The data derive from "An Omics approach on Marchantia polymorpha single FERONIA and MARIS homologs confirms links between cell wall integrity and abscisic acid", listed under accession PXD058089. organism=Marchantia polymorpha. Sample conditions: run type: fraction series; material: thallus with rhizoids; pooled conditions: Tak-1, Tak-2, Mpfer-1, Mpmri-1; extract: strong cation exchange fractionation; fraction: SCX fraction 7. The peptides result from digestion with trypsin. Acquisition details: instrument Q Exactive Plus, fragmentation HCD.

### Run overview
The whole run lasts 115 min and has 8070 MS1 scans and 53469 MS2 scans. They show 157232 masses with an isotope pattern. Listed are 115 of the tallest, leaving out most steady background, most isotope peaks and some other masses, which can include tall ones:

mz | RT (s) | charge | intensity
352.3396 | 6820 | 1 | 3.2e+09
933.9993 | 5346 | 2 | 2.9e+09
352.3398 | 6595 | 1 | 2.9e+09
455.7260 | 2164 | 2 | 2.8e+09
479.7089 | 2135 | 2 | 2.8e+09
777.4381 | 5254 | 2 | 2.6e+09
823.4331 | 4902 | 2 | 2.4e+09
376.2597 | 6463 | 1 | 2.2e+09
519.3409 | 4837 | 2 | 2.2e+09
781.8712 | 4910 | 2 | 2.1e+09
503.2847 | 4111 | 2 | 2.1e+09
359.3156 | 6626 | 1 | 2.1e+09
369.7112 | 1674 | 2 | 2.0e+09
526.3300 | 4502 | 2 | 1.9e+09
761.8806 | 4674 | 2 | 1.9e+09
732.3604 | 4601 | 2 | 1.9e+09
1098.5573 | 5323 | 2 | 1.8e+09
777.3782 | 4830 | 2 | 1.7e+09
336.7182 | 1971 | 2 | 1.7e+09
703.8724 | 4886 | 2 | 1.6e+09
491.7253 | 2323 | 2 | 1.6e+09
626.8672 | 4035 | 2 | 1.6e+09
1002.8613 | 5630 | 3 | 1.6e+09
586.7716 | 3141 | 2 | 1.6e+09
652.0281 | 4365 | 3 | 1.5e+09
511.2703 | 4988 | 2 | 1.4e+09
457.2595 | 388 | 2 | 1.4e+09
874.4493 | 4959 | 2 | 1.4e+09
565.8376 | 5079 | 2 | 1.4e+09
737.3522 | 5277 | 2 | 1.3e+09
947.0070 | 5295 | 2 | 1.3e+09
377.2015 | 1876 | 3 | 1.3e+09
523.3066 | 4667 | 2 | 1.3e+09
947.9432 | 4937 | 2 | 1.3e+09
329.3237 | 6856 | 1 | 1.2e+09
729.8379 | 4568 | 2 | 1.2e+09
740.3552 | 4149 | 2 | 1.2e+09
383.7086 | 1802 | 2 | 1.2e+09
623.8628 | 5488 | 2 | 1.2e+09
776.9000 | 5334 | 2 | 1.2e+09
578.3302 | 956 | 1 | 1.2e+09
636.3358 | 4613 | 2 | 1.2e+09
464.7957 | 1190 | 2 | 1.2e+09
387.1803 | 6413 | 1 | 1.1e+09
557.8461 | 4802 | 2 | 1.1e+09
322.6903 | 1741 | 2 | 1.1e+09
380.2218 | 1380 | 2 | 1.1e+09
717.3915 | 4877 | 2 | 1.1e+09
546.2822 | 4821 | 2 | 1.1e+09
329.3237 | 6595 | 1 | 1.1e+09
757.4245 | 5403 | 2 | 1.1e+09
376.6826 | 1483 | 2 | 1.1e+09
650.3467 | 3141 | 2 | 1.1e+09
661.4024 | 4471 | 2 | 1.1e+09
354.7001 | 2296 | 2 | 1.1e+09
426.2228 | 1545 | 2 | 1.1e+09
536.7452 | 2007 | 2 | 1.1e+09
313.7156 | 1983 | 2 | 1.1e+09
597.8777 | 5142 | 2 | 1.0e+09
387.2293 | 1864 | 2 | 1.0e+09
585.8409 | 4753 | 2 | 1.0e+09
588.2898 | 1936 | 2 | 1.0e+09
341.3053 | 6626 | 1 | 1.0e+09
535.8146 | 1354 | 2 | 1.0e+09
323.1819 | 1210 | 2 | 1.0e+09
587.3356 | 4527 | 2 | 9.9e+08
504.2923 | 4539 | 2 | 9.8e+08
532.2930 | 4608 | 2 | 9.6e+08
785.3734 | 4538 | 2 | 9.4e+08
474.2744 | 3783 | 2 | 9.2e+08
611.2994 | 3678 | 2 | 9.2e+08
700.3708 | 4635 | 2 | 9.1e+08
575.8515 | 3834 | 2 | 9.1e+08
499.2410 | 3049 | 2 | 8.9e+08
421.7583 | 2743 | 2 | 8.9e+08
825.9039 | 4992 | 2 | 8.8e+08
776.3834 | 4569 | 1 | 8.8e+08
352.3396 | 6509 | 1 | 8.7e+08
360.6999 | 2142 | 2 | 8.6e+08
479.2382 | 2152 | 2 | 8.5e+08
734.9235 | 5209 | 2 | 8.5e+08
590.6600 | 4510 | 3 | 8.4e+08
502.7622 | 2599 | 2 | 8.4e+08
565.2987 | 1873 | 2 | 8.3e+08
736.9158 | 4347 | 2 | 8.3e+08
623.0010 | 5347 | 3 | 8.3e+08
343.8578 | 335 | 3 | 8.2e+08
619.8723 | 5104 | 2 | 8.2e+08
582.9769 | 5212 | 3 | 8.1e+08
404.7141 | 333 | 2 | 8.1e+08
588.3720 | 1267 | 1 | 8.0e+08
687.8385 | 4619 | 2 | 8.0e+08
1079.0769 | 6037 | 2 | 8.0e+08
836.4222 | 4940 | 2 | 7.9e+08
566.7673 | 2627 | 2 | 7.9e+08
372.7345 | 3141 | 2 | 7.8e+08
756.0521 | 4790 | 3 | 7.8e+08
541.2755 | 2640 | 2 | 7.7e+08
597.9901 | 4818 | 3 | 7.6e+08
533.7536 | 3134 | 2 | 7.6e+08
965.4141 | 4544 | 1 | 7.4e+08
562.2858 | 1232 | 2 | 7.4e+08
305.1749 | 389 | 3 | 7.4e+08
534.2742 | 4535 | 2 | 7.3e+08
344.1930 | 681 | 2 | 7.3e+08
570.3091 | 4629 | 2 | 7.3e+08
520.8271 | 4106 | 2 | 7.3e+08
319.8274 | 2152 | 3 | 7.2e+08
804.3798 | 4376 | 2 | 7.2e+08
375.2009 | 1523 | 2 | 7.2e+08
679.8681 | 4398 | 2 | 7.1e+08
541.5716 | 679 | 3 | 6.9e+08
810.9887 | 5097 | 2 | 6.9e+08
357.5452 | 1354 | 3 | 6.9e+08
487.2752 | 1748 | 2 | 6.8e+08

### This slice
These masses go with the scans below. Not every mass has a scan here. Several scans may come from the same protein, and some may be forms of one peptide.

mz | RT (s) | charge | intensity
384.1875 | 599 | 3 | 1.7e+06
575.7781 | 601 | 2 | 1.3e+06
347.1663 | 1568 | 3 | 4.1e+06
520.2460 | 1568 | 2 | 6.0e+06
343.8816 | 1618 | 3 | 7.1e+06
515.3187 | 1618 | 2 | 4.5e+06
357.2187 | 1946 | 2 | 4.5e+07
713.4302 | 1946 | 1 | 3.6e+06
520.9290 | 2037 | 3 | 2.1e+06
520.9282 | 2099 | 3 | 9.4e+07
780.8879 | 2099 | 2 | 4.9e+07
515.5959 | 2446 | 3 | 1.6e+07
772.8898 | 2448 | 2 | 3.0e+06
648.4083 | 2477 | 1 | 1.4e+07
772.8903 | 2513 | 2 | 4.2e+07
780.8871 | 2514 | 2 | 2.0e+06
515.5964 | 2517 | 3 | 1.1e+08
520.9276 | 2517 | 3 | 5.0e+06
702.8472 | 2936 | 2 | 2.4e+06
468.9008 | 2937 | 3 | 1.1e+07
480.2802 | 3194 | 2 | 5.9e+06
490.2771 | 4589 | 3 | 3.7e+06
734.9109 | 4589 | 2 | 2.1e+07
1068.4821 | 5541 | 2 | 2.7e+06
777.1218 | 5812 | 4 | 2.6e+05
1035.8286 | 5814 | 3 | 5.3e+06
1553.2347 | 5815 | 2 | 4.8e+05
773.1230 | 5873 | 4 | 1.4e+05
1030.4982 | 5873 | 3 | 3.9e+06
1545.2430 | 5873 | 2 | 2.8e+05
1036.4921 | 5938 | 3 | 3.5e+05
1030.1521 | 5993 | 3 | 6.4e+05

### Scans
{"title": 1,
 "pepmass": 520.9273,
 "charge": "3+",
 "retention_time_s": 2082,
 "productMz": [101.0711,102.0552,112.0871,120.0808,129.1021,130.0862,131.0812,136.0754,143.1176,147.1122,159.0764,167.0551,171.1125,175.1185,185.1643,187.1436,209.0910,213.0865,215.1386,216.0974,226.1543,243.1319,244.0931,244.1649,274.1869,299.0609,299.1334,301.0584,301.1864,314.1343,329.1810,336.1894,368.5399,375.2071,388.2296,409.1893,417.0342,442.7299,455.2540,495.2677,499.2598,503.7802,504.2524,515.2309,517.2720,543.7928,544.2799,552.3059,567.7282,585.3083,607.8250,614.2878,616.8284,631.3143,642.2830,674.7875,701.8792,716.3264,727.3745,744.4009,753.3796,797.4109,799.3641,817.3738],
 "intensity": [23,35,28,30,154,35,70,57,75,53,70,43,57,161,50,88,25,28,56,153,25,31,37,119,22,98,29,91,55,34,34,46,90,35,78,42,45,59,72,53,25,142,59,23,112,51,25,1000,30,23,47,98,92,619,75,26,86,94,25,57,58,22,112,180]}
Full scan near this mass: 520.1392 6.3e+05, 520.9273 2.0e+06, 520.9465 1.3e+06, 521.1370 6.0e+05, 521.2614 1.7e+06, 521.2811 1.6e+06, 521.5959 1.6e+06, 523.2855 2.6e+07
Possible identities:
* KVM[Oxidation]EPDTINENVR	0.99
Assignments:
631.3143  y5
817.3738  b7
175.1185  y1
517.2720  y4
799.3641  b7-H2O
614.2878  y5-NH3
716.3264  b6
388.2296  y3
504.2524  b4
753.3796  b7-CH4SO
744.4009  y6
409.1893  b7²⁺
375.2071  b3
102.0552  Imm-E
329.1810  internal TIN
314.1343  internal PDT
112.0871  Imm-R-NH3
727.3745  y6-NH3
499.2598  y4-H2O
274.1869  y2

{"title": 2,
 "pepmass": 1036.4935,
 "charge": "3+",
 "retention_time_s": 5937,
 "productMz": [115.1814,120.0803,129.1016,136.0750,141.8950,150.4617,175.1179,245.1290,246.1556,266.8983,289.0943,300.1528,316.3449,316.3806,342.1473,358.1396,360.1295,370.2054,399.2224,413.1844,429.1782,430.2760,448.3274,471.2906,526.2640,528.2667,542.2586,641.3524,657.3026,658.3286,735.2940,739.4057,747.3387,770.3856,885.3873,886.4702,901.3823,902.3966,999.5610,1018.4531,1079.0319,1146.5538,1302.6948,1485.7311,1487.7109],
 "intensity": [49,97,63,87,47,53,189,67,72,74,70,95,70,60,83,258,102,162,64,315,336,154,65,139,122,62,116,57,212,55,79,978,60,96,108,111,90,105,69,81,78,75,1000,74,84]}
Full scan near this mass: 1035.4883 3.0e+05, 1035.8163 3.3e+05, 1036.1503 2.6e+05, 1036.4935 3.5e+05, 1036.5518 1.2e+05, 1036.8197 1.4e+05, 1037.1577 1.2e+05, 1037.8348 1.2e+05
Possible identities:
* QVMALC[Carbamidomethyl]QAPFLMDDPNAGM[Oxidation]LFPPDAIAR isolated at M+2	0.65
* QVMALC[Carbamidomethyl]QAPFLM[Oxidation]DDPNAGMLFPPDAIAR isolated at M+2	0.10
* Q[Deamidated]VMALC[Carbamidomethyl]QAPFLMDDPNAGM[Oxidation]LFPPDAIAR isolated at M+1	0.05
Assignments (top candidate):
739.4057  y7
413.1844  b4-NH3
175.1179  y1
370.2054  y7²⁺
430.2760  y4
526.2640  b5-NH3
886.4702  y8
885.3873  b8-NH3
360.1295  internal C[Carbamidomethyl]QA
120.0803  Imm-F
300.1528  internal DAI
342.1473  b3-NH3
1146.5538  b10
1485.7311  y14
246.1556  y2
289.0943  internal C[Carbamidomethyl]Q
999.5610  y9
245.1290  internal PF
528.2667  y5-NH3

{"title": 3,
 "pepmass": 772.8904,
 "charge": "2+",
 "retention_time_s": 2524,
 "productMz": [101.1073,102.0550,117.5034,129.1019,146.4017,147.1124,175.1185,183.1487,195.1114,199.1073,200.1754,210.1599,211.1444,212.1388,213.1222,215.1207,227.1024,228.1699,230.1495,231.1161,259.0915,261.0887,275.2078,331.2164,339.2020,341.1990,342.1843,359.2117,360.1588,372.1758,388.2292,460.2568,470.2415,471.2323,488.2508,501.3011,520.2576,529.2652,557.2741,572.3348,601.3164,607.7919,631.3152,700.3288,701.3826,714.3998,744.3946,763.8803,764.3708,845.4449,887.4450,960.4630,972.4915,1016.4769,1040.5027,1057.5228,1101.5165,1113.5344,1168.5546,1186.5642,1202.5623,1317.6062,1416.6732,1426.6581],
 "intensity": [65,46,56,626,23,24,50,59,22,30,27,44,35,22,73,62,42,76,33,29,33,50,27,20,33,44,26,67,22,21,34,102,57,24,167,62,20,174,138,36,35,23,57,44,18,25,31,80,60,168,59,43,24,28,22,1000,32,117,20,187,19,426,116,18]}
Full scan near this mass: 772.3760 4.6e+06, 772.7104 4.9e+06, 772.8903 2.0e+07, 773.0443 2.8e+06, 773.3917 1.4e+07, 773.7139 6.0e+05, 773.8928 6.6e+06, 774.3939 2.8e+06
Compared with scan 1, the neutral mass is about 15.99 Da lighter. Recurring here: scan 1's y1, y3, y5 and y6. Moved by the same mass: that scan's b3 to 359.2117, b4 to 488.2508, b6 to 700.3288.
Possible identities:
* KVMEPDTINENVR	0.99
Assignments:
1057.5228  y9
1317.6062  y11
1186.5642  y10
529.2652  y9²⁺
845.4449  y7
488.2508  b4
1416.6732  y12
460.2568  a4
763.8803  precursor-H2O²⁺
228.1699  b2
359.2117  b3
101.1073  a1
764.3708  precursor-NH3²⁺
470.2415  b4-H2O
631.3152  y5
175.1185  y1
261.0887  internal ME
102.0550  Imm-E
210.1599  b2-H2O
700.3288  b6
341.1990  b3-H2O
960.4630  y8
227.1024  internal EP
211.1444  b2-NH3
388.2292  y3
744.3946  y6
199.1073  internal EP-CO
231.1161  internal VM
200.1754  a2
342.1843  b3-NH3
1040.5027  y9-NH3
360.1588  internal VME
331.2164  a3
1168.5546  y10-H2O
520.2576  y9-H2O²⁺

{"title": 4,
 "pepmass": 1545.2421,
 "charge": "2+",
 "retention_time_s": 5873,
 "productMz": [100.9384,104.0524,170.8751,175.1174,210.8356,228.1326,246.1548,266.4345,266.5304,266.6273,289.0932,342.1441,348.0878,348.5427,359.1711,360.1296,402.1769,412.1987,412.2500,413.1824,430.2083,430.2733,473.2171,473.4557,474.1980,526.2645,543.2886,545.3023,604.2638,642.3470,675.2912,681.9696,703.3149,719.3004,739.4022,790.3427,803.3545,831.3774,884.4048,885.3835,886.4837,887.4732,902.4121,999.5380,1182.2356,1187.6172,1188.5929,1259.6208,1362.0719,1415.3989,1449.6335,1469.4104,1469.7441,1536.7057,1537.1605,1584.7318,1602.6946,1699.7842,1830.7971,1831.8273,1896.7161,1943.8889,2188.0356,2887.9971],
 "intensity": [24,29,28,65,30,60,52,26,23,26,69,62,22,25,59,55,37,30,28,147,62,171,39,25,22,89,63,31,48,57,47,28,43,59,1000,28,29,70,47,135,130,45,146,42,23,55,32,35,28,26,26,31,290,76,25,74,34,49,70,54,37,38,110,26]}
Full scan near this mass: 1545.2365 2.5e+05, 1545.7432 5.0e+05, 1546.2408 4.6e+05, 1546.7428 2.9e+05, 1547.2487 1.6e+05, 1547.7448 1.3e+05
Possible identities:
* QVMALC[Carbamidomethyl]QAPFLMDDPNAGMLFPPDAIAR	0.99
Assignments:
739.4022  y7
1469.7441  y14
430.2733  y4
413.1824  b4-NH3
902.4121  b8
885.3835  b8-NH3
886.4837  y8
2188.0356  y20
526.2645  b5-NH3
1536.7057  precursor-NH3²⁺
831.3774  b7
289.0932  internal C[Carbamidomethyl]Q
175.1174  y1
543.2886  b5
342.1441  b3-NH3
430.2083  b4
228.1326  b2
719.3004  internal PFLMDD
359.1711  b3
642.3470  y6
1187.6172  y11
360.1296  internal C[Carbamidomethyl]QA
1831.8273  b16
246.1548  y2
1699.7842  y16
884.4048  b8-H2O
703.3149  b6
999.5380  y9
473.2171  internal ALC[Carbamidomethyl]Q
1943.8889  y18
402.1769  internal LC[Carbamidomethyl]Q
1259.6208  b11
1602.6946  b14-H2O
545.3023  y5
412.1987  b4-H2O
104.0524  Imm-M

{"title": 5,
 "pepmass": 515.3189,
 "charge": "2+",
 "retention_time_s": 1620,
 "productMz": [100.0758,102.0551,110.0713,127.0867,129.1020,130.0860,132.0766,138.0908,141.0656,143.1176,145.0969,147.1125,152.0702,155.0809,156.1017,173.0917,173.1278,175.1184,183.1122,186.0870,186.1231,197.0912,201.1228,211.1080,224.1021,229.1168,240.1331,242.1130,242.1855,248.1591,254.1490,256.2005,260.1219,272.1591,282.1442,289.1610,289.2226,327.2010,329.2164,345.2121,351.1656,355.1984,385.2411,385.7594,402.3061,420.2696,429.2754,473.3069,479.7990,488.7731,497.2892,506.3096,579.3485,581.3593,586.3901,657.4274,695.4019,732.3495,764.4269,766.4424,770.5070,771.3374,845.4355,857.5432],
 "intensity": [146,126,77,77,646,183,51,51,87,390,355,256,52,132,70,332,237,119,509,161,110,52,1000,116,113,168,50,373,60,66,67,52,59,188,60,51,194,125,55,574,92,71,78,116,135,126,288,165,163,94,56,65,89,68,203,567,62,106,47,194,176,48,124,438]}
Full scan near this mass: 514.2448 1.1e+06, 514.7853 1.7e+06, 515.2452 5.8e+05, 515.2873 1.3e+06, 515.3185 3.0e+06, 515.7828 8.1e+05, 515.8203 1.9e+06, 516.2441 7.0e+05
Possible identities:
* ATSLALKPTK	0.99
Assignments:
201.1228  internal SL
129.1020  y1-H2O
345.2121  y3
657.4274  y6
183.1122  internal SL-H2O
857.5432  y8
242.1130  b3-H2O
145.0969  a2
173.0917  b2
429.2754  y8²⁺
147.1125  y1
173.1278  internal SL-CO
586.3901  y5
272.1591  internal SLA
130.0860  y1-NH3
770.5070  y7
473.3069  y4
479.7990  y9²⁺
155.0809  b2-H2O
420.2696  y8-H2O²⁺
327.2010  y3-H2O
385.7594  y7²⁺
385.2411  internal SLAL
355.1984  b4-H2O
254.1490  internal SLA-H2O
248.1591  y2
506.3096  precursor-H2O²⁺
242.1855  internal LK
260.1219  b3
329.2164  y6²⁺

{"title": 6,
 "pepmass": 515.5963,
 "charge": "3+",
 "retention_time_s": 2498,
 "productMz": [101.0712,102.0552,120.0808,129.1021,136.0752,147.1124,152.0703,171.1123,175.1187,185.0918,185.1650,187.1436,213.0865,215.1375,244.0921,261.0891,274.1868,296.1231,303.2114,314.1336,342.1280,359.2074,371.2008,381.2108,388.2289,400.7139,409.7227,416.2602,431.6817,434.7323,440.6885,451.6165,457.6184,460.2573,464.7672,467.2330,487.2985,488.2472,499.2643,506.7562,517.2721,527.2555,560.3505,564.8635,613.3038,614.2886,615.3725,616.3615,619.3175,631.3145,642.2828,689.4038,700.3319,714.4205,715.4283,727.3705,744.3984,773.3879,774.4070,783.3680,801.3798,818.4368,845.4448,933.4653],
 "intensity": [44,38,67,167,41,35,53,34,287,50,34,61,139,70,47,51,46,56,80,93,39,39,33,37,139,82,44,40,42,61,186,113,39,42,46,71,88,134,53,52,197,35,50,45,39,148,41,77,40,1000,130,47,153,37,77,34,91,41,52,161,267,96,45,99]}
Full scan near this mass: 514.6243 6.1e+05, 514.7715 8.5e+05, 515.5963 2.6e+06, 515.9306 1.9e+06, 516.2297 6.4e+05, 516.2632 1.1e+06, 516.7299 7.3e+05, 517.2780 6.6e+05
Same neutral mass as scan 3, at another charge and at about the same time. The peaks in common include scan 3's b3, b6, y1, y3, y5, y6 and y7.
Possible identities:
* KVMEPDTINENVR	0.99
Assignments:
631.3145  y5
175.1187  y1
801.3798  b7
517.2721  y4
783.3680  b7-H2O
700.3319  b6
614.2886  y5-NH3
213.0865  internal PD
388.2289  y3
314.1336  internal PDT
744.3984  y6
215.1375  internal TI
187.1436  internal TI-CO
296.1231  internal PDT-H2O
499.2643  y4-H2O
261.0891  internal ME
185.0918  internal PD-CO
244.0921  internal NE
274.1868  y2
845.4448  y7
773.3879  a7
359.2074  b3
613.3038  y5-H2O
342.1280  internal EPD
102.0552  Imm-E
727.3705  y6-NH3
371.2008  y3-NH3

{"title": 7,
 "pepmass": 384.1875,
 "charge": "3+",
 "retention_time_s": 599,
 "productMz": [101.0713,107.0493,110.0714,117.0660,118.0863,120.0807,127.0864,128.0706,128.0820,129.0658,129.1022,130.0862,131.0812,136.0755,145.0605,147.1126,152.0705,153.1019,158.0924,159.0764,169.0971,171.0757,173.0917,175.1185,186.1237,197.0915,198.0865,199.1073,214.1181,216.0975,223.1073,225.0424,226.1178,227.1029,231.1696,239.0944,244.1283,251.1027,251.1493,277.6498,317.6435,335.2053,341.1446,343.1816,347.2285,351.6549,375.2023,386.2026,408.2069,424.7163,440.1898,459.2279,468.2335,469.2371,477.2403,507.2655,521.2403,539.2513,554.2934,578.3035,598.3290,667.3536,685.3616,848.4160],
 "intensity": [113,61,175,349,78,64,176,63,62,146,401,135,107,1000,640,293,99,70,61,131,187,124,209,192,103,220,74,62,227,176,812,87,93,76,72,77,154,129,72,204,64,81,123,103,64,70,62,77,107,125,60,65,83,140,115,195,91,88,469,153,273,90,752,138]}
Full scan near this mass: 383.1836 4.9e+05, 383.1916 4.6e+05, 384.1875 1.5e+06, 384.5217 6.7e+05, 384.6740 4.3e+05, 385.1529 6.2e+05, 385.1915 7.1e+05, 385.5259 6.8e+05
Possible identities:
* SGASYSGGHTVK	0.99
Assignments:
136.0755  Imm-Y
223.1073  internal SY-CO
685.3616  y7
145.0605  b2
129.1022  y1-H2O
117.0660  a2
147.1126  y1
598.3290  y6
216.0975  b3
110.0714  Imm-H
129.0658  internal GA
130.0862  y1-NH3
159.0764  internal AS
251.1027  internal SY
424.7163  y8²⁺
101.0713  internal GA-CO
131.0812  internal AS-CO
343.1816  y7²⁺
667.3536  y7-H2O
468.2335  y9²⁺
198.0865  b3-H2O
459.2279  y9-H2O²⁺
347.2285  y3

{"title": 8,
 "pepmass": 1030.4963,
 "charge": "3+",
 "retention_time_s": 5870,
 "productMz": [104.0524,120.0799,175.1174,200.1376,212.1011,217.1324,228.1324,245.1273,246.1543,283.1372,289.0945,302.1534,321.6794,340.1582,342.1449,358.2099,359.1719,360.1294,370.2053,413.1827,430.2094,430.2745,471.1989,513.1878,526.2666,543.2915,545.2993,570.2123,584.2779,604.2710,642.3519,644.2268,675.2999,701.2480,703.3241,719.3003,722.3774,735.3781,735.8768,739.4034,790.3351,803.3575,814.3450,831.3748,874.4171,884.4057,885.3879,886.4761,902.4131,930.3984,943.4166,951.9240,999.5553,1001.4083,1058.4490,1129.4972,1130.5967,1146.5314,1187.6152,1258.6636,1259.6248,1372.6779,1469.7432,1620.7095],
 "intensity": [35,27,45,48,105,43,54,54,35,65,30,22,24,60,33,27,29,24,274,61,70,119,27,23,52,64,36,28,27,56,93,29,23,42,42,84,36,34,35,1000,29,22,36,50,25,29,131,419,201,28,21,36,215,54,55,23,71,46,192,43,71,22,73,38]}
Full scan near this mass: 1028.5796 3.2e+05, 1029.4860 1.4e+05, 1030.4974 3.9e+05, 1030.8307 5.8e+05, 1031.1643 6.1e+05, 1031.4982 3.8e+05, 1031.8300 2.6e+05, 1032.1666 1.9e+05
Same neutral mass as scan 4, at another charge and at about the same time. Shared peaks include that scan's y4, y5, y6, y7, y8, y9, y11 and y14.
Possible identities:
* QVMALC[Carbamidomethyl]QAPFLMDDPNAGMLFPPDAIAR	0.99
Assignments:
739.4034  y7
886.4761  y8
370.2053  y7²⁺
999.5553  y9
902.4131  b8
1187.6152  y11
885.3879  b8-NH3
430.2745  y4
212.1011  internal PN
642.3519  y6
719.3003  internal PFLMDD
1469.7432  y14
1259.6248  b11
1130.5967  y10
430.2094  b4
283.1372  internal PNA
543.2915  b5
413.1827  b4-NH3
340.1582  internal PNAG
604.2710  internal PFLMD
228.1324  b2
245.1273  internal PF
526.2666  b5-NH3
831.3748  b7
200.1376  a2
1146.5314  b10
175.1174  y1
217.1324  internal PF-CO
703.3241  b6
1620.7095  b14
814.3450  b7-NH3
545.2993  y5
722.3774  y7-NH3
104.0524  Imm-M
735.8768  y14²⁺ iso1
246.1543  y2
735.3781  y14²⁺
342.1449  b3-NH3
289.0945  internal C[Carbamidomethyl]Q
884.4057  b8-H2O
359.1719  b3
584.2779  internal PNAGML
120.0799  Imm-F
358.2099  internal PFL
471.1989  internal PNAGM
874.4171  a8
321.6794  y6²⁺
360.1294  internal C[Carbamidomethyl]QA
302.1534  internal VMA

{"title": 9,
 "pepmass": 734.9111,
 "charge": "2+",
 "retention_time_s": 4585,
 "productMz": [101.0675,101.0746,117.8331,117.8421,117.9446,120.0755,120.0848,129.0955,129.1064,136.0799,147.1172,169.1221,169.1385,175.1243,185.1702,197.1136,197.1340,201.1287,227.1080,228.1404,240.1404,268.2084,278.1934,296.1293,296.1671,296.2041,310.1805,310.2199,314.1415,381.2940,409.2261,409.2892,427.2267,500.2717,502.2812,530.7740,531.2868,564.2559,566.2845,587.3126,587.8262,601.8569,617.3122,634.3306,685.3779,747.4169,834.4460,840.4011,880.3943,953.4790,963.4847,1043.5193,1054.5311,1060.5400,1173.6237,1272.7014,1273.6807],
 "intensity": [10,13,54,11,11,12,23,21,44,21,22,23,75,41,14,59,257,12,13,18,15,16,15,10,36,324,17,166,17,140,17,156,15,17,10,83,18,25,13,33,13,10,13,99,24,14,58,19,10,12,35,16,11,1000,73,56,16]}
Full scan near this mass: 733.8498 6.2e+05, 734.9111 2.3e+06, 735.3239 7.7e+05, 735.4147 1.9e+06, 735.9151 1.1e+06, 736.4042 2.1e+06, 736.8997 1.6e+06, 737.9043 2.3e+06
Possible identities:
* VPVIPESIPAYQR	0.99
Assignments:
1060.5400  y9
634.3306  y5
530.7740  y9²⁺
1173.6237  y10
834.4460  y7
1272.7014  y11
963.4847  y8
587.3126  y10²⁺
685.3779  y12²⁺
1043.5193  y9-NH3
747.4169  y6

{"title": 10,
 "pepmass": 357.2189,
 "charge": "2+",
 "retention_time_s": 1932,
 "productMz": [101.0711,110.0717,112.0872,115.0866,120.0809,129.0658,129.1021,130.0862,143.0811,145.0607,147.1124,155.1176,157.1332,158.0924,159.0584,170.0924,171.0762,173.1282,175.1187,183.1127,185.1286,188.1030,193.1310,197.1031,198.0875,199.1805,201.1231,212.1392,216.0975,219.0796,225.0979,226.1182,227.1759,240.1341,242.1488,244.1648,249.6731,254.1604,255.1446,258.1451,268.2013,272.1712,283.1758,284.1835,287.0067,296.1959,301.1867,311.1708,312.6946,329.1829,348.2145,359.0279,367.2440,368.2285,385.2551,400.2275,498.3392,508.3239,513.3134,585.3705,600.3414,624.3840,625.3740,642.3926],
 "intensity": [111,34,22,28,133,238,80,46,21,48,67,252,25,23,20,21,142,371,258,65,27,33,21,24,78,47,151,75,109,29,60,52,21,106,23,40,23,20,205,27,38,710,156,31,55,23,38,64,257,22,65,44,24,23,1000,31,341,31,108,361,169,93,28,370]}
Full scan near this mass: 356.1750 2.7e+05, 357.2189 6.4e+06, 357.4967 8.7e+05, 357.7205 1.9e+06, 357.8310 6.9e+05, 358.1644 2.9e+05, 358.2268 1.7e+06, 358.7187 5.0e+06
Possible identities:
* AGSIIPR	0.99
Assignments:
385.2551  y3
272.1712  y2
173.1282  internal SI-CO
642.3926  y6
585.3705  y5
498.3392  y4
175.1187  y1
312.6946  y6-H2O²⁺
129.0658  b2
255.1446  y2-NH3
201.1231  internal SI
101.0711  a2
216.0975  b3
240.1341  internal GSI-H2O
624.3840  y6-H2O
198.0875  b3-H2O
348.2145  precursor-H2O²⁺
183.1127  internal SI-H2O
311.1708  b4-H2O
145.0607  internal GS
199.1805  internal II-CO
301.1867  a4
188.1030  a3
284.1835  y5-H2O²⁺
258.1451  internal GSI
367.2440  y3-H2O
249.6731  y4²⁺
158.0924  y1-NH3
368.2285  y3-NH3
329.1829  b4
112.0872  Imm-R-NH3
227.1759  internal II
254.1604  y2-H2O

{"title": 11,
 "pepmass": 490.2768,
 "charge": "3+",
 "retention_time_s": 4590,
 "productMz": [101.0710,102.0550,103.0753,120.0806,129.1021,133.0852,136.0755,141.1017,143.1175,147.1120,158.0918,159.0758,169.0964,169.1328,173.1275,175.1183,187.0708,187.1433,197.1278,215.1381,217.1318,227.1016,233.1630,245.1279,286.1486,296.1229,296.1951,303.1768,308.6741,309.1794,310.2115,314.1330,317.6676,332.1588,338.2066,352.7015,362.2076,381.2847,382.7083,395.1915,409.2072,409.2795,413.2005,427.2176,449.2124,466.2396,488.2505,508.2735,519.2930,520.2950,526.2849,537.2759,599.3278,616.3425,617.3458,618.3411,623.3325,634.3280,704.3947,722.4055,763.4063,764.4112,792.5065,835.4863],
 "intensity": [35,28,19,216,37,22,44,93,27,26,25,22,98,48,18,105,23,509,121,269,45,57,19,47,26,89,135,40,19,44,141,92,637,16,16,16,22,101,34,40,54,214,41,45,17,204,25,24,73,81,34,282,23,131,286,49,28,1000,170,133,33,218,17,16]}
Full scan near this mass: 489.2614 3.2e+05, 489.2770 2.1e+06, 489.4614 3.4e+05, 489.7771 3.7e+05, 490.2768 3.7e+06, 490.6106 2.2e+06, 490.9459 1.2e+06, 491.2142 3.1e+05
Possible identities:
* VPVIPESIPAYQR	0.99
Assignments:
634.3280  y5
317.6676  y5²⁺
537.2759  y4
409.2795  b4
466.2396  y3
704.3947  b7-H2O
310.2115  internal PVI
296.1951  b3
722.4055  b7
197.1278  b2
175.1183  y1
381.2847  a4
169.0964  internal PA
141.1017  internal PA-CO
314.1330  internal PES
296.1229  internal PES-H2O
227.1016  internal PE
169.1328  a2
427.2176  internal IPES
136.0755  Imm-Y
303.1768  y2
101.0710  Imm-Q
102.0550  Imm-E
286.1486  y2-NH3
158.0918  y1-NH3
449.2124  y3-NH3
835.4863  b8
332.1588  internal PAY

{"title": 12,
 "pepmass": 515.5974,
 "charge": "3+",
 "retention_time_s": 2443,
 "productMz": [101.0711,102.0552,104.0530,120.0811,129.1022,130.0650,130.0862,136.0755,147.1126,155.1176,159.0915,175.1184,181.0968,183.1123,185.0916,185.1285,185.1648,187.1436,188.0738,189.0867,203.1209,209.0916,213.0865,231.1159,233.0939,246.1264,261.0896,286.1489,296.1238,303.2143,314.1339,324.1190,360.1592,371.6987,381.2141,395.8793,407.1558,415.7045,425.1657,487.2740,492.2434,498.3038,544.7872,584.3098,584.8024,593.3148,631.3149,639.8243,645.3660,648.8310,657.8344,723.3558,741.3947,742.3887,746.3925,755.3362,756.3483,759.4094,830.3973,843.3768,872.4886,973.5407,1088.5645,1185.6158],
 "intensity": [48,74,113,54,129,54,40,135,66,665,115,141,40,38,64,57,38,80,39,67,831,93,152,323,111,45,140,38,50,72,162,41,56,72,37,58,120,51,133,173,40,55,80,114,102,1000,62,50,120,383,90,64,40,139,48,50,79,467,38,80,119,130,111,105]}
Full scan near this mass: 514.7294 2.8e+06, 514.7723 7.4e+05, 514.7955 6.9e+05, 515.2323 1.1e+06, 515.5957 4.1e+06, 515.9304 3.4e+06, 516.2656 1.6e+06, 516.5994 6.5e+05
Possible identities:
* VMEPDTINENVRK	0.99
Assignments:
593.3148  y10²⁺
203.1209  a2
759.4094  y6
648.8310  y11-H2O²⁺
231.1159  b2
487.2740  y8²⁺
314.1339  internal PDT
213.0865  internal PD
261.0896  internal ME
742.3887  y6-NH3
973.5407  y8
129.1022  y1-H2O
645.3660  y5
872.4886  y7
584.3098  y10-H2O²⁺
104.0530  Imm-M
233.0939  internal ME-CO
1088.5645  y9
1185.6158  y10
584.8024  y10-NH3²⁺
657.8344  y11²⁺
544.7872  y9²⁺
102.0552  Imm-E
303.2143  y2
371.6987  y6-NH3²⁺
147.1126  y1
185.0916  internal PD-CO
723.3558  y12²⁺
395.8793  y10³⁺
360.1592  b3
296.1238  internal PDT-H2O
130.0862  y1-NH3
741.3947  y6-H2O

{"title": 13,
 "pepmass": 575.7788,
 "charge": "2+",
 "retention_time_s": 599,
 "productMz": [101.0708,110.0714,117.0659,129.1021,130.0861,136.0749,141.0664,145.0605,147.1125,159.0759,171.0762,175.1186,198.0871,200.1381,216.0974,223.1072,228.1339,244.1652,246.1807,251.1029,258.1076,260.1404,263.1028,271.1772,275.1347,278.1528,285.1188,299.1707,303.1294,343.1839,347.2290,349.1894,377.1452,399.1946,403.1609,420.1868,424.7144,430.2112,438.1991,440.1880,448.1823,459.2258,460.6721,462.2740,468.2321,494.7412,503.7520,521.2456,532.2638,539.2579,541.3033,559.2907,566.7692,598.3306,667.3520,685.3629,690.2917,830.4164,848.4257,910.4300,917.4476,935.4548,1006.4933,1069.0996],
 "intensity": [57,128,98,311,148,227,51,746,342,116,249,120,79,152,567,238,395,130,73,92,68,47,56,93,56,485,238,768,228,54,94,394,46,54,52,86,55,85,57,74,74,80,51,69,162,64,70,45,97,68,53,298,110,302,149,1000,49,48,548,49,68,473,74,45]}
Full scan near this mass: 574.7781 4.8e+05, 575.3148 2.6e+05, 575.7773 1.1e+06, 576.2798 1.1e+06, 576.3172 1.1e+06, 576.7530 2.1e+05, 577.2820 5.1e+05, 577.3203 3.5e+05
The same neutral mass as scan 7, in a different charge state and at about the same time. Shared peaks include scan 7's b3, y1, y3, y6, y7, y7²⁺, y8²⁺ and y9²⁺.
Possible identities:
* SGASYSGGHTVK	0.99
Assignments:
685.3629  y7
145.0605  b2
216.0974  b3
848.4257  y8
935.4548  y9
147.1125  y1
129.1021  y1-H2O
598.3306  y6
285.1188  b4-H2O
223.1072  internal SY-CO
303.1294  b4
136.0749  Imm-Y
468.2321  y9²⁺
667.3520  y7-H2O
130.0861  y1-NH3
110.0714  Imm-H
159.0759  internal AS
566.7692  precursor-H2O²⁺
117.0659  a2
532.2638  y11²⁺
347.2290  y3
251.1029  internal SY
459.2258  y9-H2O²⁺
198.0871  b3-H2O
448.1823  b5-H2O
1006.4933  y10
246.1807  y2
503.7520  y10²⁺
917.4476  y9-H2O
494.7412  y10-H2O²⁺
275.1347  a4
424.7144  y8²⁺
343.1839  y7²⁺
541.3033  y5
141.0664  internal AS-H2O
830.4164  y8-H2O

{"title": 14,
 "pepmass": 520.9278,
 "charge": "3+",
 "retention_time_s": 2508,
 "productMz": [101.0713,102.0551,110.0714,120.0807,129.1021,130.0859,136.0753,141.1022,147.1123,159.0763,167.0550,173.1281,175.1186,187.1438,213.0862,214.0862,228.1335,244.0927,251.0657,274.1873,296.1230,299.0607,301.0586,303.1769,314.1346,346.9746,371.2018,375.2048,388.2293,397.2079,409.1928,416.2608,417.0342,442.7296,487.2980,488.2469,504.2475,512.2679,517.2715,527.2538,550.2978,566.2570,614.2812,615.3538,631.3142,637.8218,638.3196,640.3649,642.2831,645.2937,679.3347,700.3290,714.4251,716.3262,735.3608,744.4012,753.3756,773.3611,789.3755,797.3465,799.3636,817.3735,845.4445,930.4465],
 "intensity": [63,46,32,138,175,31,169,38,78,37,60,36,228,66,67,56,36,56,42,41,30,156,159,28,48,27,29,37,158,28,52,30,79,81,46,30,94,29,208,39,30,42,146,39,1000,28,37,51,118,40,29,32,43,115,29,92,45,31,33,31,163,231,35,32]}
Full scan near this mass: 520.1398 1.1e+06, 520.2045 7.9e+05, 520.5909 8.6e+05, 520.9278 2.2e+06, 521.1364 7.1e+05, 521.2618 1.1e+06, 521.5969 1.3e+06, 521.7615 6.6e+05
The same precursor as scan 1, but 7 min later. Shared peaks include scan 1's b7, b7²⁺, y1, y2, y3, y4, y5 and y6.
Possible identities:
* KVM[Oxidation]EPDTINENVR	0.99
Assignments:
631.3142  y5
817.3735  b7
175.1186  y1
517.2715  y4
799.3636  b7-H2O
388.2293  y3
716.3262  b6
504.2475  b4
744.4012  y6
213.0862  internal PD
244.0927  internal NE
409.1928  b7²⁺
314.1346  internal PDT
102.0551  Imm-E
753.3756  b7-CH4SO
274.1873  y2
375.2048  b3
228.1335  internal IN
845.4445  y7
789.3755  a7
296.1230  internal PDT-H2O
371.2018  y3-NH3

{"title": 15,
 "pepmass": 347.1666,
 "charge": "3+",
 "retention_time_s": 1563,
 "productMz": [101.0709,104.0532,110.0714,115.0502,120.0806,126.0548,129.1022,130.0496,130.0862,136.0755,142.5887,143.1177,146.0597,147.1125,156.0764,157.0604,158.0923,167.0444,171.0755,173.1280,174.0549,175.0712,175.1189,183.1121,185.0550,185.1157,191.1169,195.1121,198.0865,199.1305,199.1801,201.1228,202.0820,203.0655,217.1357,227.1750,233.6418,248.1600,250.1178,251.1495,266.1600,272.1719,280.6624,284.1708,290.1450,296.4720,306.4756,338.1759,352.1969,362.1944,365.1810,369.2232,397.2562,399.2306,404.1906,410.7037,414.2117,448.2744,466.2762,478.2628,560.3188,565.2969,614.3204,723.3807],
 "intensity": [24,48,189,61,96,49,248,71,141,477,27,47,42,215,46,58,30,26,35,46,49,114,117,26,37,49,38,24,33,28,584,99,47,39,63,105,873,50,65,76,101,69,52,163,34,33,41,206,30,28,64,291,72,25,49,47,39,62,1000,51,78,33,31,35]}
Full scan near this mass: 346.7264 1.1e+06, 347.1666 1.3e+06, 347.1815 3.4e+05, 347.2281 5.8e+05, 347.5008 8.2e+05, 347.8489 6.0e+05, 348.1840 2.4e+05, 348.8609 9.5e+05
Possible identities:
* DSNYYIHK	0.99
Assignments:
136.0755  Imm-Y
129.1022  y1-H2O
147.1125  y1
110.0714  Imm-H
284.1708  y2
130.0862  y1-NH3
175.0712  a2
266.1600  y2-H2O
560.3188  y4
397.2562  y3
280.6624  y4²⁺
410.7037  y6-NH3²⁺
203.0655  b2
414.2117  internal YIH
185.0550  b2-H2O
723.3807  y5
362.1944  y5²⁺
199.1305  y3²⁺
142.5887  y2²⁺

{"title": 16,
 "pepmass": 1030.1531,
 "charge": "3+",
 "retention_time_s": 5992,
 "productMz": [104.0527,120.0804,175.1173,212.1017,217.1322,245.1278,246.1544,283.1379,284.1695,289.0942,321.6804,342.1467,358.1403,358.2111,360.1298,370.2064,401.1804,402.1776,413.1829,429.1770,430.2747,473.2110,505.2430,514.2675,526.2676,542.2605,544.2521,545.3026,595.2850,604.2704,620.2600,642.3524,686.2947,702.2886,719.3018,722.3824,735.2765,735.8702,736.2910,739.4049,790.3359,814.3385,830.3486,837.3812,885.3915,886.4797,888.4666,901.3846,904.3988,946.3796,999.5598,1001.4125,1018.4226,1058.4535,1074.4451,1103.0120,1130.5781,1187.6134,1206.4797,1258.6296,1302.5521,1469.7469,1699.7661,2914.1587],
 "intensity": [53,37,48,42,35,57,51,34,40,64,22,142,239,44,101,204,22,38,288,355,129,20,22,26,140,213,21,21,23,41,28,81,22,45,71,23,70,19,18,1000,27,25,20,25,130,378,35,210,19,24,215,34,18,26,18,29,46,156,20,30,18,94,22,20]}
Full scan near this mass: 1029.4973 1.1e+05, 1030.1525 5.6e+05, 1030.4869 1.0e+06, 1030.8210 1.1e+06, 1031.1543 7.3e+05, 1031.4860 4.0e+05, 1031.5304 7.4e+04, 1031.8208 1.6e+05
Compared with scan 8, this peptide measures about 1.03 Da lighter. The peaks in common include scan 8's y6, y6²⁺, y7, y7²⁺, y8, y9, y11 and y14. Shifted by that mass: that scan's b3 to 358.1403, b4 to 429.1770, b5 to 542.2605, b6 to 702.2886, b7 to 830.3486.
Possible identities:
* [Gln->pyro-Glu]-QVM[Oxidation]ALC[Carbamidomethyl]QAPFLMDDPNAGMLFPPDAIAR	0.90
* [Gln->pyro-Glu]-QVMALC[Carbamidomethyl]QAPFLM[Oxidation]DDPNAGMLFPPDAIAR	0.05
Assignments (top candidate):
739.4049  y7
886.4797  y8
429.1770  b4
358.1403  b3
999.5598  y9
542.2605  b5
901.3846  b8
370.2064  y7²⁺
1187.6134  y11
430.2747  y4
360.1298  internal C[Carbamidomethyl]QA
1469.7469  y14
642.3524  y6
719.3018  internal PFLMDD
289.0942  internal C[Carbamidomethyl]Q
245.1278  internal PF
104.0527  Imm-M
246.1544  y2
175.1173  y1
702.2886  b6
358.2111  internal PFL
212.1017  internal PN
402.1776  internal LC[Carbamidomethyl]Q
120.0804  Imm-F
217.1322  internal PF-CO
283.1379  internal PNA
514.2675  a5
837.3812  b8-CH4SO
722.3824  y7-NH3
401.1804  a4
321.6804  y6²⁺
545.3026  y5
473.2110  internal ALC[Carbamidomethyl]Q
830.3486  b7

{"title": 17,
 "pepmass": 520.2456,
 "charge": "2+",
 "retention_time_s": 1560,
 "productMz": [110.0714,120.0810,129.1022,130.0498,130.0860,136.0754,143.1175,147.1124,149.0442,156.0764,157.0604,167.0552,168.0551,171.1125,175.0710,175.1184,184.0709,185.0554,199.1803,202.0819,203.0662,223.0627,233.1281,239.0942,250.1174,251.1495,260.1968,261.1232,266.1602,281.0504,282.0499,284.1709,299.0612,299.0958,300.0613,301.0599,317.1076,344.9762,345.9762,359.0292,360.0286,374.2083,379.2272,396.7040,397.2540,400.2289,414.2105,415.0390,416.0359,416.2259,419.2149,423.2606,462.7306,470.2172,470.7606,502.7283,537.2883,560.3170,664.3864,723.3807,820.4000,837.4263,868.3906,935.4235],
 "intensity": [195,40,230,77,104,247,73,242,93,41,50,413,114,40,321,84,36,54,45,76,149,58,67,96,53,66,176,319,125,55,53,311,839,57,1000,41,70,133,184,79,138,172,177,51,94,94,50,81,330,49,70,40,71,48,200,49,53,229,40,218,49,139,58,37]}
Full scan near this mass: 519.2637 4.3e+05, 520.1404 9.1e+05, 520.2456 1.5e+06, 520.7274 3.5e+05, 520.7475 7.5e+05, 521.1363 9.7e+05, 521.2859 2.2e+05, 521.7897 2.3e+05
Same neutral mass as scan 15, in a different charge state and at about the same time. The peaks in common include that scan's b2, y1, y2, y3, y4 and y5.
Possible identities:
* DSNYYIHK	0.99
Assignments:
175.0710  a2
284.1709  y2
136.0754  Imm-Y
147.1124  y1
129.1022  y1-H2O
560.3170  y4
723.3807  y5
110.0714  Imm-H
203.0662  b2
837.4263  y6
266.1602  y2-H2O
130.0860  y1-NH3
397.2540  y3
462.7306  y7²⁺
317.1076  b3
419.2149  y6²⁺
299.0958  b3-H2O
185.0554  b2-H2O
414.2105  internal YIH
820.4000  y6-NH3

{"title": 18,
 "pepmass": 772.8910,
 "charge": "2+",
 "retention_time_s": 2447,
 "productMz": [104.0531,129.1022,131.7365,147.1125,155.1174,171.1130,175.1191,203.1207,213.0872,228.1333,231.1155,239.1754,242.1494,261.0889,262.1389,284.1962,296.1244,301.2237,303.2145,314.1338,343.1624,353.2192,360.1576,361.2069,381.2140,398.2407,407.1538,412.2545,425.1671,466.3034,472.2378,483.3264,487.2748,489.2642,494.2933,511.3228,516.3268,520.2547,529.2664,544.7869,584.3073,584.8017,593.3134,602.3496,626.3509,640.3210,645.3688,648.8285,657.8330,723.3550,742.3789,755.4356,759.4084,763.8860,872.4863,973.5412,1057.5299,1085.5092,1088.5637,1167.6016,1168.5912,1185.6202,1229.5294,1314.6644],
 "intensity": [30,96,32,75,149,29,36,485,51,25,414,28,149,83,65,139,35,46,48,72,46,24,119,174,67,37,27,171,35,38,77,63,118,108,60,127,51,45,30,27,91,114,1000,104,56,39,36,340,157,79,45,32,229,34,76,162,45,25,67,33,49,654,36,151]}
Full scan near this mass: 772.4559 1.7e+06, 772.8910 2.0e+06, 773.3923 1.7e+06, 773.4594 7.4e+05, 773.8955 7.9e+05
The same neutral mass as scan 12, in a different charge state and at about the same time. Recurring here: scan 12's y8, y8²⁺, y9, y9²⁺, y10, y10²⁺, y11²⁺ and y12²⁺.
Possible identities:
* VMEPDTINENVRK	0.99
Assignments:
593.3134  y10²⁺
1185.6202  y10
203.1207  a2
231.1155  b2
648.8285  y11-H2O²⁺
759.4084  y6
973.5412  y8
657.8330  y11²⁺
1314.6644  y11
360.1576  b3
487.2748  y8²⁺
584.8017  y10-NH3²⁺
129.1022  y1-H2O
584.3073  y10-H2O²⁺
261.0889  internal ME
723.3550  y12²⁺
872.4863  y7
147.1125  y1
314.1338  internal PDT
1088.5637  y9
213.0872  internal PD
516.3268  y4
1168.5912  y10-NH3
303.2145  y2
343.1624  internal ENV
742.3789  y6-NH3
645.3688  y5
296.1244  internal PDT-H2O
763.8860  precursor-H2O²⁺
1167.6016  y10-H2O
104.0531  Imm-M
544.7869  y9²⁺
228.1333  internal IN

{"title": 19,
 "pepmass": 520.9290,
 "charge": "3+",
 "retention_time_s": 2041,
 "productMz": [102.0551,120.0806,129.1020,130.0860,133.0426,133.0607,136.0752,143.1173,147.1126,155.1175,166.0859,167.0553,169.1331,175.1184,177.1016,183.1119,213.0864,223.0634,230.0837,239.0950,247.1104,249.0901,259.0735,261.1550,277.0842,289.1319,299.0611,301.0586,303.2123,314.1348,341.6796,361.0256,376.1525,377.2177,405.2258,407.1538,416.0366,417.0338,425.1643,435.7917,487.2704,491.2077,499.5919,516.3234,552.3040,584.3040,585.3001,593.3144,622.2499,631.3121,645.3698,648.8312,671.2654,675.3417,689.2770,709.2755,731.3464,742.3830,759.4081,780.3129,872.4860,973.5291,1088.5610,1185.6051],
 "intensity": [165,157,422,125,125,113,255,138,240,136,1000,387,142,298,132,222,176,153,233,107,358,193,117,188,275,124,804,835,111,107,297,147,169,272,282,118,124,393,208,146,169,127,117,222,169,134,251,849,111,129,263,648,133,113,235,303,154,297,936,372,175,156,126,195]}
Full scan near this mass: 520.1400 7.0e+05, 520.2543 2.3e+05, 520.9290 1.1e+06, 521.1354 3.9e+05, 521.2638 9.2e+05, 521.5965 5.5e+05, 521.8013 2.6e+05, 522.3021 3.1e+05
Compared with scan 12, the neutral mass is about 15.99 Da heavier. Shared peaks include that scan's y5, y6, y7, y8, y8²⁺, y9, y10 and y10²⁺. Shifted by that mass, divided by the ion's charge: that scan's b2 to 247.1104, b3 to 376.1525, y12²⁺ to 731.3464.
Possible identities:
* VM[Oxidation]EPDTINENVRK	0.99
Assignments:
759.4081  y6
593.3144  y10²⁺
648.8312  y11-H2O²⁺
129.1020  y1-H2O
247.1104  b2
742.3830  y6-NH3
645.3698  y5
147.1126  y1
689.2770  b6
516.3234  y4
183.1119  b2-CH4SO
1185.6051  y10
872.4860  y7
376.1525  b3
487.2704  y8²⁺
102.0551  Imm-E
973.5291  y8
731.3464  y12²⁺
584.3040  y10-H2O²⁺
671.2654  b6-H2O
1088.5610  y9
130.0860  y1-NH3
499.5919  precursor-CH4SO³⁺
303.2123  y2
314.1348  internal PDT

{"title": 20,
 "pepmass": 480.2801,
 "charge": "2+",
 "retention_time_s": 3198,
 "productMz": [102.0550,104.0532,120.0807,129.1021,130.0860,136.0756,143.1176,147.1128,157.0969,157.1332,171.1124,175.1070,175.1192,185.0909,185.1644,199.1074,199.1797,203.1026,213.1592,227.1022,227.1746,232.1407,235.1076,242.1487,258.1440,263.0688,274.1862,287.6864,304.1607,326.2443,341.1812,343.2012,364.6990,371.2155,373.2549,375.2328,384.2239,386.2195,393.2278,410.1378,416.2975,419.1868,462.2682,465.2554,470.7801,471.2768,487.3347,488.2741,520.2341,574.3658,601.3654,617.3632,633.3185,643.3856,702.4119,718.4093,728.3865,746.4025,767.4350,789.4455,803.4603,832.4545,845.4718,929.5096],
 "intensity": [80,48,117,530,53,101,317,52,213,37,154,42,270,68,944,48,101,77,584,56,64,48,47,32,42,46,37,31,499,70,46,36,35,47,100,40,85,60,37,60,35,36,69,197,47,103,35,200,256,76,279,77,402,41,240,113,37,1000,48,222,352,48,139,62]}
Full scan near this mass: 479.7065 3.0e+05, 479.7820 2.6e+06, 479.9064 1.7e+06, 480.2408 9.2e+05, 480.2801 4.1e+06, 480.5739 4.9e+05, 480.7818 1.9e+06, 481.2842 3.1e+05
Possible identities:
* IVILTDER isolated at M+1	0.90
Assignments:
746.4025  y6
185.1644  a2
213.1592  b2
304.1607  y2
633.3185  y5
175.1192  y1
520.2341  y4
845.4718  y7
199.1797  internal IL-CO
102.0550  Imm-E
326.2443  b3
227.1746  internal IL
470.7801  precursor-H2O²⁺
728.3865  y6-H2O
419.1868  y3
364.6990  y6-H2O²⁺
Further peaks fit a co-eluting peptide: GIATELVTR/2 at m/z 480.28, with b2 171.1124, b3 242.1487, y3 375.2328, y5 617.3632, y6 718.4093, y7 789.4455

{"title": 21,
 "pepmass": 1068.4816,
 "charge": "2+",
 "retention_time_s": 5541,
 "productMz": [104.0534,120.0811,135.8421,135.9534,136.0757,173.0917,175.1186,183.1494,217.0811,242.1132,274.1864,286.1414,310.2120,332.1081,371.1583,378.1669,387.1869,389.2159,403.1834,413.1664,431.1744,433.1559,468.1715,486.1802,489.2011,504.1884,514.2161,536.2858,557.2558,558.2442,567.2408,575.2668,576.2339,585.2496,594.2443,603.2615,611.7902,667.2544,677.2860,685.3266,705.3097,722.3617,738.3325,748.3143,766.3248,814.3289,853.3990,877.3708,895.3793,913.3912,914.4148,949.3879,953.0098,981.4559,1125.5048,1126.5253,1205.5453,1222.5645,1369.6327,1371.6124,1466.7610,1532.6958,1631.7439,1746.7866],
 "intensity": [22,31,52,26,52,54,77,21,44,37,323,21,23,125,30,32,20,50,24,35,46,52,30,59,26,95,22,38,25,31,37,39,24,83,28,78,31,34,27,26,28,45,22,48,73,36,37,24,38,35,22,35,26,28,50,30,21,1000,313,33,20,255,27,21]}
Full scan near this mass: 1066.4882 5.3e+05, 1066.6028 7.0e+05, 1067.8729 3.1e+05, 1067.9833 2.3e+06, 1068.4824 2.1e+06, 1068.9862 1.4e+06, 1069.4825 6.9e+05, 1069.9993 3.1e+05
Possible identities:
* ATSEDVYFPGSQMWFDVR isolated at M+1	0.99
Assignments:
1222.5645  y10
274.1864  y2
1369.6327  y11
1532.6958  y12
332.1081  internal SED
504.1884  b5
585.2496  b6-H2O
603.2615  b6
175.1186  y1
766.3248  b7
486.1802  b5-H2O
173.0917  b2
433.1559  internal TSED
136.0757  Imm-Y
1125.5048  y9
389.2159  y3
748.3143  b7-H2O
431.1744  internal SEDV
722.3617  y5
217.0811  internal SE
575.2668  a6
536.2858  y4
895.3793  b8-H2O
853.3990  y6
242.1132  b3-H2O
913.3912  b8
378.1669  internal DVY
611.7902  y10²⁺
120.0811  Imm-F
371.1583  b4-H2O
981.4559  y7
685.3266  y11²⁺
104.0534  Imm-M
738.3325  a7
1205.5453  y10-NH3
1746.7866  y14

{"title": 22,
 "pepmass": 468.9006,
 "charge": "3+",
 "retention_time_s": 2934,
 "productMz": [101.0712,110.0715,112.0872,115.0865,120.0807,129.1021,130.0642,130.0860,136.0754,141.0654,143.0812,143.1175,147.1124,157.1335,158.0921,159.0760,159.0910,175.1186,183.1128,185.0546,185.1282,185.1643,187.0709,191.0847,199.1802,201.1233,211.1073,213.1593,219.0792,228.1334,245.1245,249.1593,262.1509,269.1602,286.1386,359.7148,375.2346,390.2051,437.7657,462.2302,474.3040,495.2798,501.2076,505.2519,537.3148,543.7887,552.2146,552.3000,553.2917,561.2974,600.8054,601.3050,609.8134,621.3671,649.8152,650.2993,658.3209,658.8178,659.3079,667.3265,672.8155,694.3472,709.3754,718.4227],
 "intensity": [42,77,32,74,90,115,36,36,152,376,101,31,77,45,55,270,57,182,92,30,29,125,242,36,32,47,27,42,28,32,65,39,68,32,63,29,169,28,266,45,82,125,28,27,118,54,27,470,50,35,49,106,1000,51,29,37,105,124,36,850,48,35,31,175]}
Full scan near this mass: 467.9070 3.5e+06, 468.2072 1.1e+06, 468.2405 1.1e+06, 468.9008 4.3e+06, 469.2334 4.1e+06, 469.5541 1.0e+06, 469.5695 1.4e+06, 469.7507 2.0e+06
Possible identities:
* ADDNDRPFVLSR	0.99
Assignments:
609.8134  y10²⁺
667.3265  y11²⁺
552.3000  y9²⁺
159.0760  a2
437.7657  y7²⁺
187.0709  b2
175.1186  y1
718.4227  y6
375.2346  y3
495.2798  y8²⁺
185.1643  internal VL-CO
658.8178  y11-NH3²⁺
601.3050  y10-NH3²⁺
658.3209  y11-H2O²⁺
183.1128  internal LS-H2O
120.0807  Imm-F
474.3040  y4
262.1509  y2
245.1245  y2-NH3
158.0921  y1-NH3
543.7887  y9-NH3²⁺
621.3671  y5
600.8054  y10-H2O²⁺
201.1233  internal LS
213.1593  internal VL
112.0872  Imm-R-NH3
359.7148  y6²⁺
501.2076  internal DNDR

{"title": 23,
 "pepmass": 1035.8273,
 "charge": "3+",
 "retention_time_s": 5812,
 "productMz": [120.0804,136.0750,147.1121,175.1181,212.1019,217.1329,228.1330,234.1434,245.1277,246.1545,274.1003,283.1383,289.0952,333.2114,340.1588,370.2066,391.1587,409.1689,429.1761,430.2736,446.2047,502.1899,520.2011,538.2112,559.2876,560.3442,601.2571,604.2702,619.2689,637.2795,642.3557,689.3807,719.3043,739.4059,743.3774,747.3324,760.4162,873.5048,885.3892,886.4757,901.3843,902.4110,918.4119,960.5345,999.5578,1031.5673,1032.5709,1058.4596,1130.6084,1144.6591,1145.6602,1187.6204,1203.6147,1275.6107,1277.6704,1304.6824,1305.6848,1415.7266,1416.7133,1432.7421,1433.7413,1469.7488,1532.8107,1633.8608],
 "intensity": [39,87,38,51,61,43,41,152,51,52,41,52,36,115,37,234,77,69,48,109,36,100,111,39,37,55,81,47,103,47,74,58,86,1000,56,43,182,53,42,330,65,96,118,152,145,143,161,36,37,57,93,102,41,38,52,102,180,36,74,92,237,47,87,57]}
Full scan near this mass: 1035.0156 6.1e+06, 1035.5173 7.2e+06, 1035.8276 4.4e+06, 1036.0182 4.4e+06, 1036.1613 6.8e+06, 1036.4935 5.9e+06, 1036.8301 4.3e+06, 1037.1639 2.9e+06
Compared with scan 4, the neutral mass is about 15.99 Da heavier. Recurring here: that scan's y2, y4, y6, y7, y8, y9, y11 and y14. Shifted by that mass: that scan's b4 to 446.2047, b5 to 559.2876, b8 to 918.4119, b11 to 1275.6107.
Possible identities:
* QVM[Oxidation]ALC[Carbamidomethyl]QAPFLMDDPNAGMLFPPDAIAR	0.99
Assignments:
739.4059  y7
886.4757  y8
370.2066  y7²⁺
999.5578  y9
918.4119  b8
430.2736  y4
1187.6204  y11
719.3043  internal PFLMDD
642.3557  y6
901.3843  b8-NH3
212.1019  internal PN
246.1545  y2
283.1383  internal PNA
245.1277  internal PF
175.1181  y1
429.1761  b4-NH3
1469.7488  y14
217.1329  internal PF-CO
228.1330  b2
120.0804  Imm-F
1275.6107  b11
559.2876  b5
340.1588  internal PNAG
446.2047  b4
289.0952  internal C[Carbamidomethyl]Q

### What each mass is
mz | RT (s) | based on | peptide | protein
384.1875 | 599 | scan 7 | SGASYSGGHTVK | Probable glucan 1,3-alpha-glucosidase (A0A176WKH6)
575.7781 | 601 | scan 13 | SGASYSGGHTVK | Probable glucan 1,3-alpha-glucosidase (A0A176WKH6)
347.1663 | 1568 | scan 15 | DSNYYIHK | Probable glucan 1,3-alpha-glucosidase (A0A176WKH6)
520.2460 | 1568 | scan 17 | DSNYYIHK | Probable glucan 1,3-alpha-glucosidase (A0A176WKH6)
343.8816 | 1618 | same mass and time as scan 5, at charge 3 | ATSLALKPTK | Probable glucan 1,3-alpha-glucosidase (A0A176WKH6)
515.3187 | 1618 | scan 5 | ATSLALKPTK | Probable glucan 1,3-alpha-glucosidase (A0A176WKH6)
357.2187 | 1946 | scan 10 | AGSIIPR | Probable glucan 1,3-alpha-glucosidase (A0A176WKH6)
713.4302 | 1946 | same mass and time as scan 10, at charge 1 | AGSIIPR | Probable glucan 1,3-alpha-glucosidase (A0A176WKH6)
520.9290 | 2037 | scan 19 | VM[Oxidation]EPDTINENVRK | Aminotransferase class I/classII large domain-containing protein (A0A176WKI5)
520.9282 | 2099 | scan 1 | KVM[Oxidation]EPDTINENVR | Aminotransferase class I/classII large domain-containing protein (A0A176WKI5)
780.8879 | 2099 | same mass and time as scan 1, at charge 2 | KVM[Oxidation]EPDTINENVR | Aminotransferase class I/classII large domain-containing protein (A0A176WKI5)
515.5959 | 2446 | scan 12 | VMEPDTINENVRK | Aminotransferase class I/classII large domain-containing protein (A0A176WKI5)
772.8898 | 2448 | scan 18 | VMEPDTINENVRK | Aminotransferase class I/classII large domain-containing protein (A0A176WKI5)
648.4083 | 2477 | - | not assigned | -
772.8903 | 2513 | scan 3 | KVMEPDTINENVR | Aminotransferase class I/classII large domain-containing protein (A0A176WKI5)
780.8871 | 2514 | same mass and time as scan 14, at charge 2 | KVM[Oxidation]EPDTINENVR | Aminotransferase class I/classII large domain-containing protein (A0A176WKI5)
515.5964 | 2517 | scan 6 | KVMEPDTINENVR | Aminotransferase class I/classII large domain-containing protein (A0A176WKI5)
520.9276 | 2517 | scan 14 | KVM[Oxidation]EPDTINENVR | Aminotransferase class I/classII large domain-containing protein (A0A176WKI5)
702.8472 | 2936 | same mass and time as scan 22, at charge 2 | ADDNDRPFVLSR | Probable glucan 1,3-alpha-glucosidase (A0A176WKH6)
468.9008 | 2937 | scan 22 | ADDNDRPFVLSR | Probable glucan 1,3-alpha-glucosidase (A0A176WKH6)
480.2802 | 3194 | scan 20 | IVILTDER isolated at M+1 | Uncharacterized protein (A0A2R6X1T4)
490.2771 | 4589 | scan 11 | VPVIPESIPAYQR | Probable glucan 1,3-alpha-glucosidase (A0A176WKH6)
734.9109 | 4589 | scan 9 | VPVIPESIPAYQR | Probable glucan 1,3-alpha-glucosidase (A0A176WKH6)
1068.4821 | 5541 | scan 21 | ATSEDVYFPGSQMWFDVR isolated at M+1 | Probable glucan 1,3-alpha-glucosidase (A0A176WKH6)
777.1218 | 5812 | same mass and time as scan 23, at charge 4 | QVM[Oxidation]ALC[Carbamidomethyl]QAPFLMDDPNAGMLFPPDAIAR | Aminotransferase class I/classII large domain-containing protein (A0A176WKI5)
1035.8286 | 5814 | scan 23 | QVM[Oxidation]ALC[Carbamidomethyl]QAPFLMDDPNAGMLFPPDAIAR | Aminotransferase class I/classII large domain-containing protein (A0A176WKI5)
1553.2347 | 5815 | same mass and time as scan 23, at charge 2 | QVM[Oxidation]ALC[Carbamidomethyl]QAPFLMDDPNAGMLFPPDAIAR | Aminotransferase class I/classII large domain-containing protein (A0A176WKI5)
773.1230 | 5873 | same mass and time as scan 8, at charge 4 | QVMALC[Carbamidomethyl]QAPFLMDDPNAGMLFPPDAIAR | Aminotransferase class I/classII large domain-containing protein (A0A176WKI5)
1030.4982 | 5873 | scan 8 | QVMALC[Carbamidomethyl]QAPFLMDDPNAGMLFPPDAIAR | Aminotransferase class I/classII large domain-containing protein (A0A176WKI5)
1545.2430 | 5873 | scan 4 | QVMALC[Carbamidomethyl]QAPFLMDDPNAGMLFPPDAIAR | Aminotransferase class I/classII large domain-containing protein (A0A176WKI5)
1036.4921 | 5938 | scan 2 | QVMALC[Carbamidomethyl]QAPFLMDDPNAGM[Oxidation]LFPPDAIAR isolated at M+2 (uncertain) | Aminotransferase class I/classII large domain-containing protein (A0A176WKI5), if the peptide is right
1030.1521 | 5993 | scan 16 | [Gln->pyro-Glu]-QVM[Oxidation]ALC[Carbamidomethyl]QAPFLMDDPNAGMLFPPDAIAR (site uncertain) | Aminotransferase class I/classII large domain-containing protein (A0A176WKI5)

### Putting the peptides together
- Scans 1, 3, 4, 6, 8, 12, 14, 16, 18, 19 and 23: 3 peptides of Aminotransferase class I/classII large domain-containing protein (AXG93_4689s1670, A0A176WKI5). These scans cover residues 5-18 and 62-89 of its 481 residues. Scan 2 may belong here too.
- Scans 5, 7, 9, 10, 11, 13, 15, 17, 21 and 22: 7 peptides of Probable glucan 1,3-alpha-glucosidase (AXG93_2139s1020, A0A176WKH6). These scans cover residues 267-276, 470-477, 587-598 and 758-807 of its 951 residues.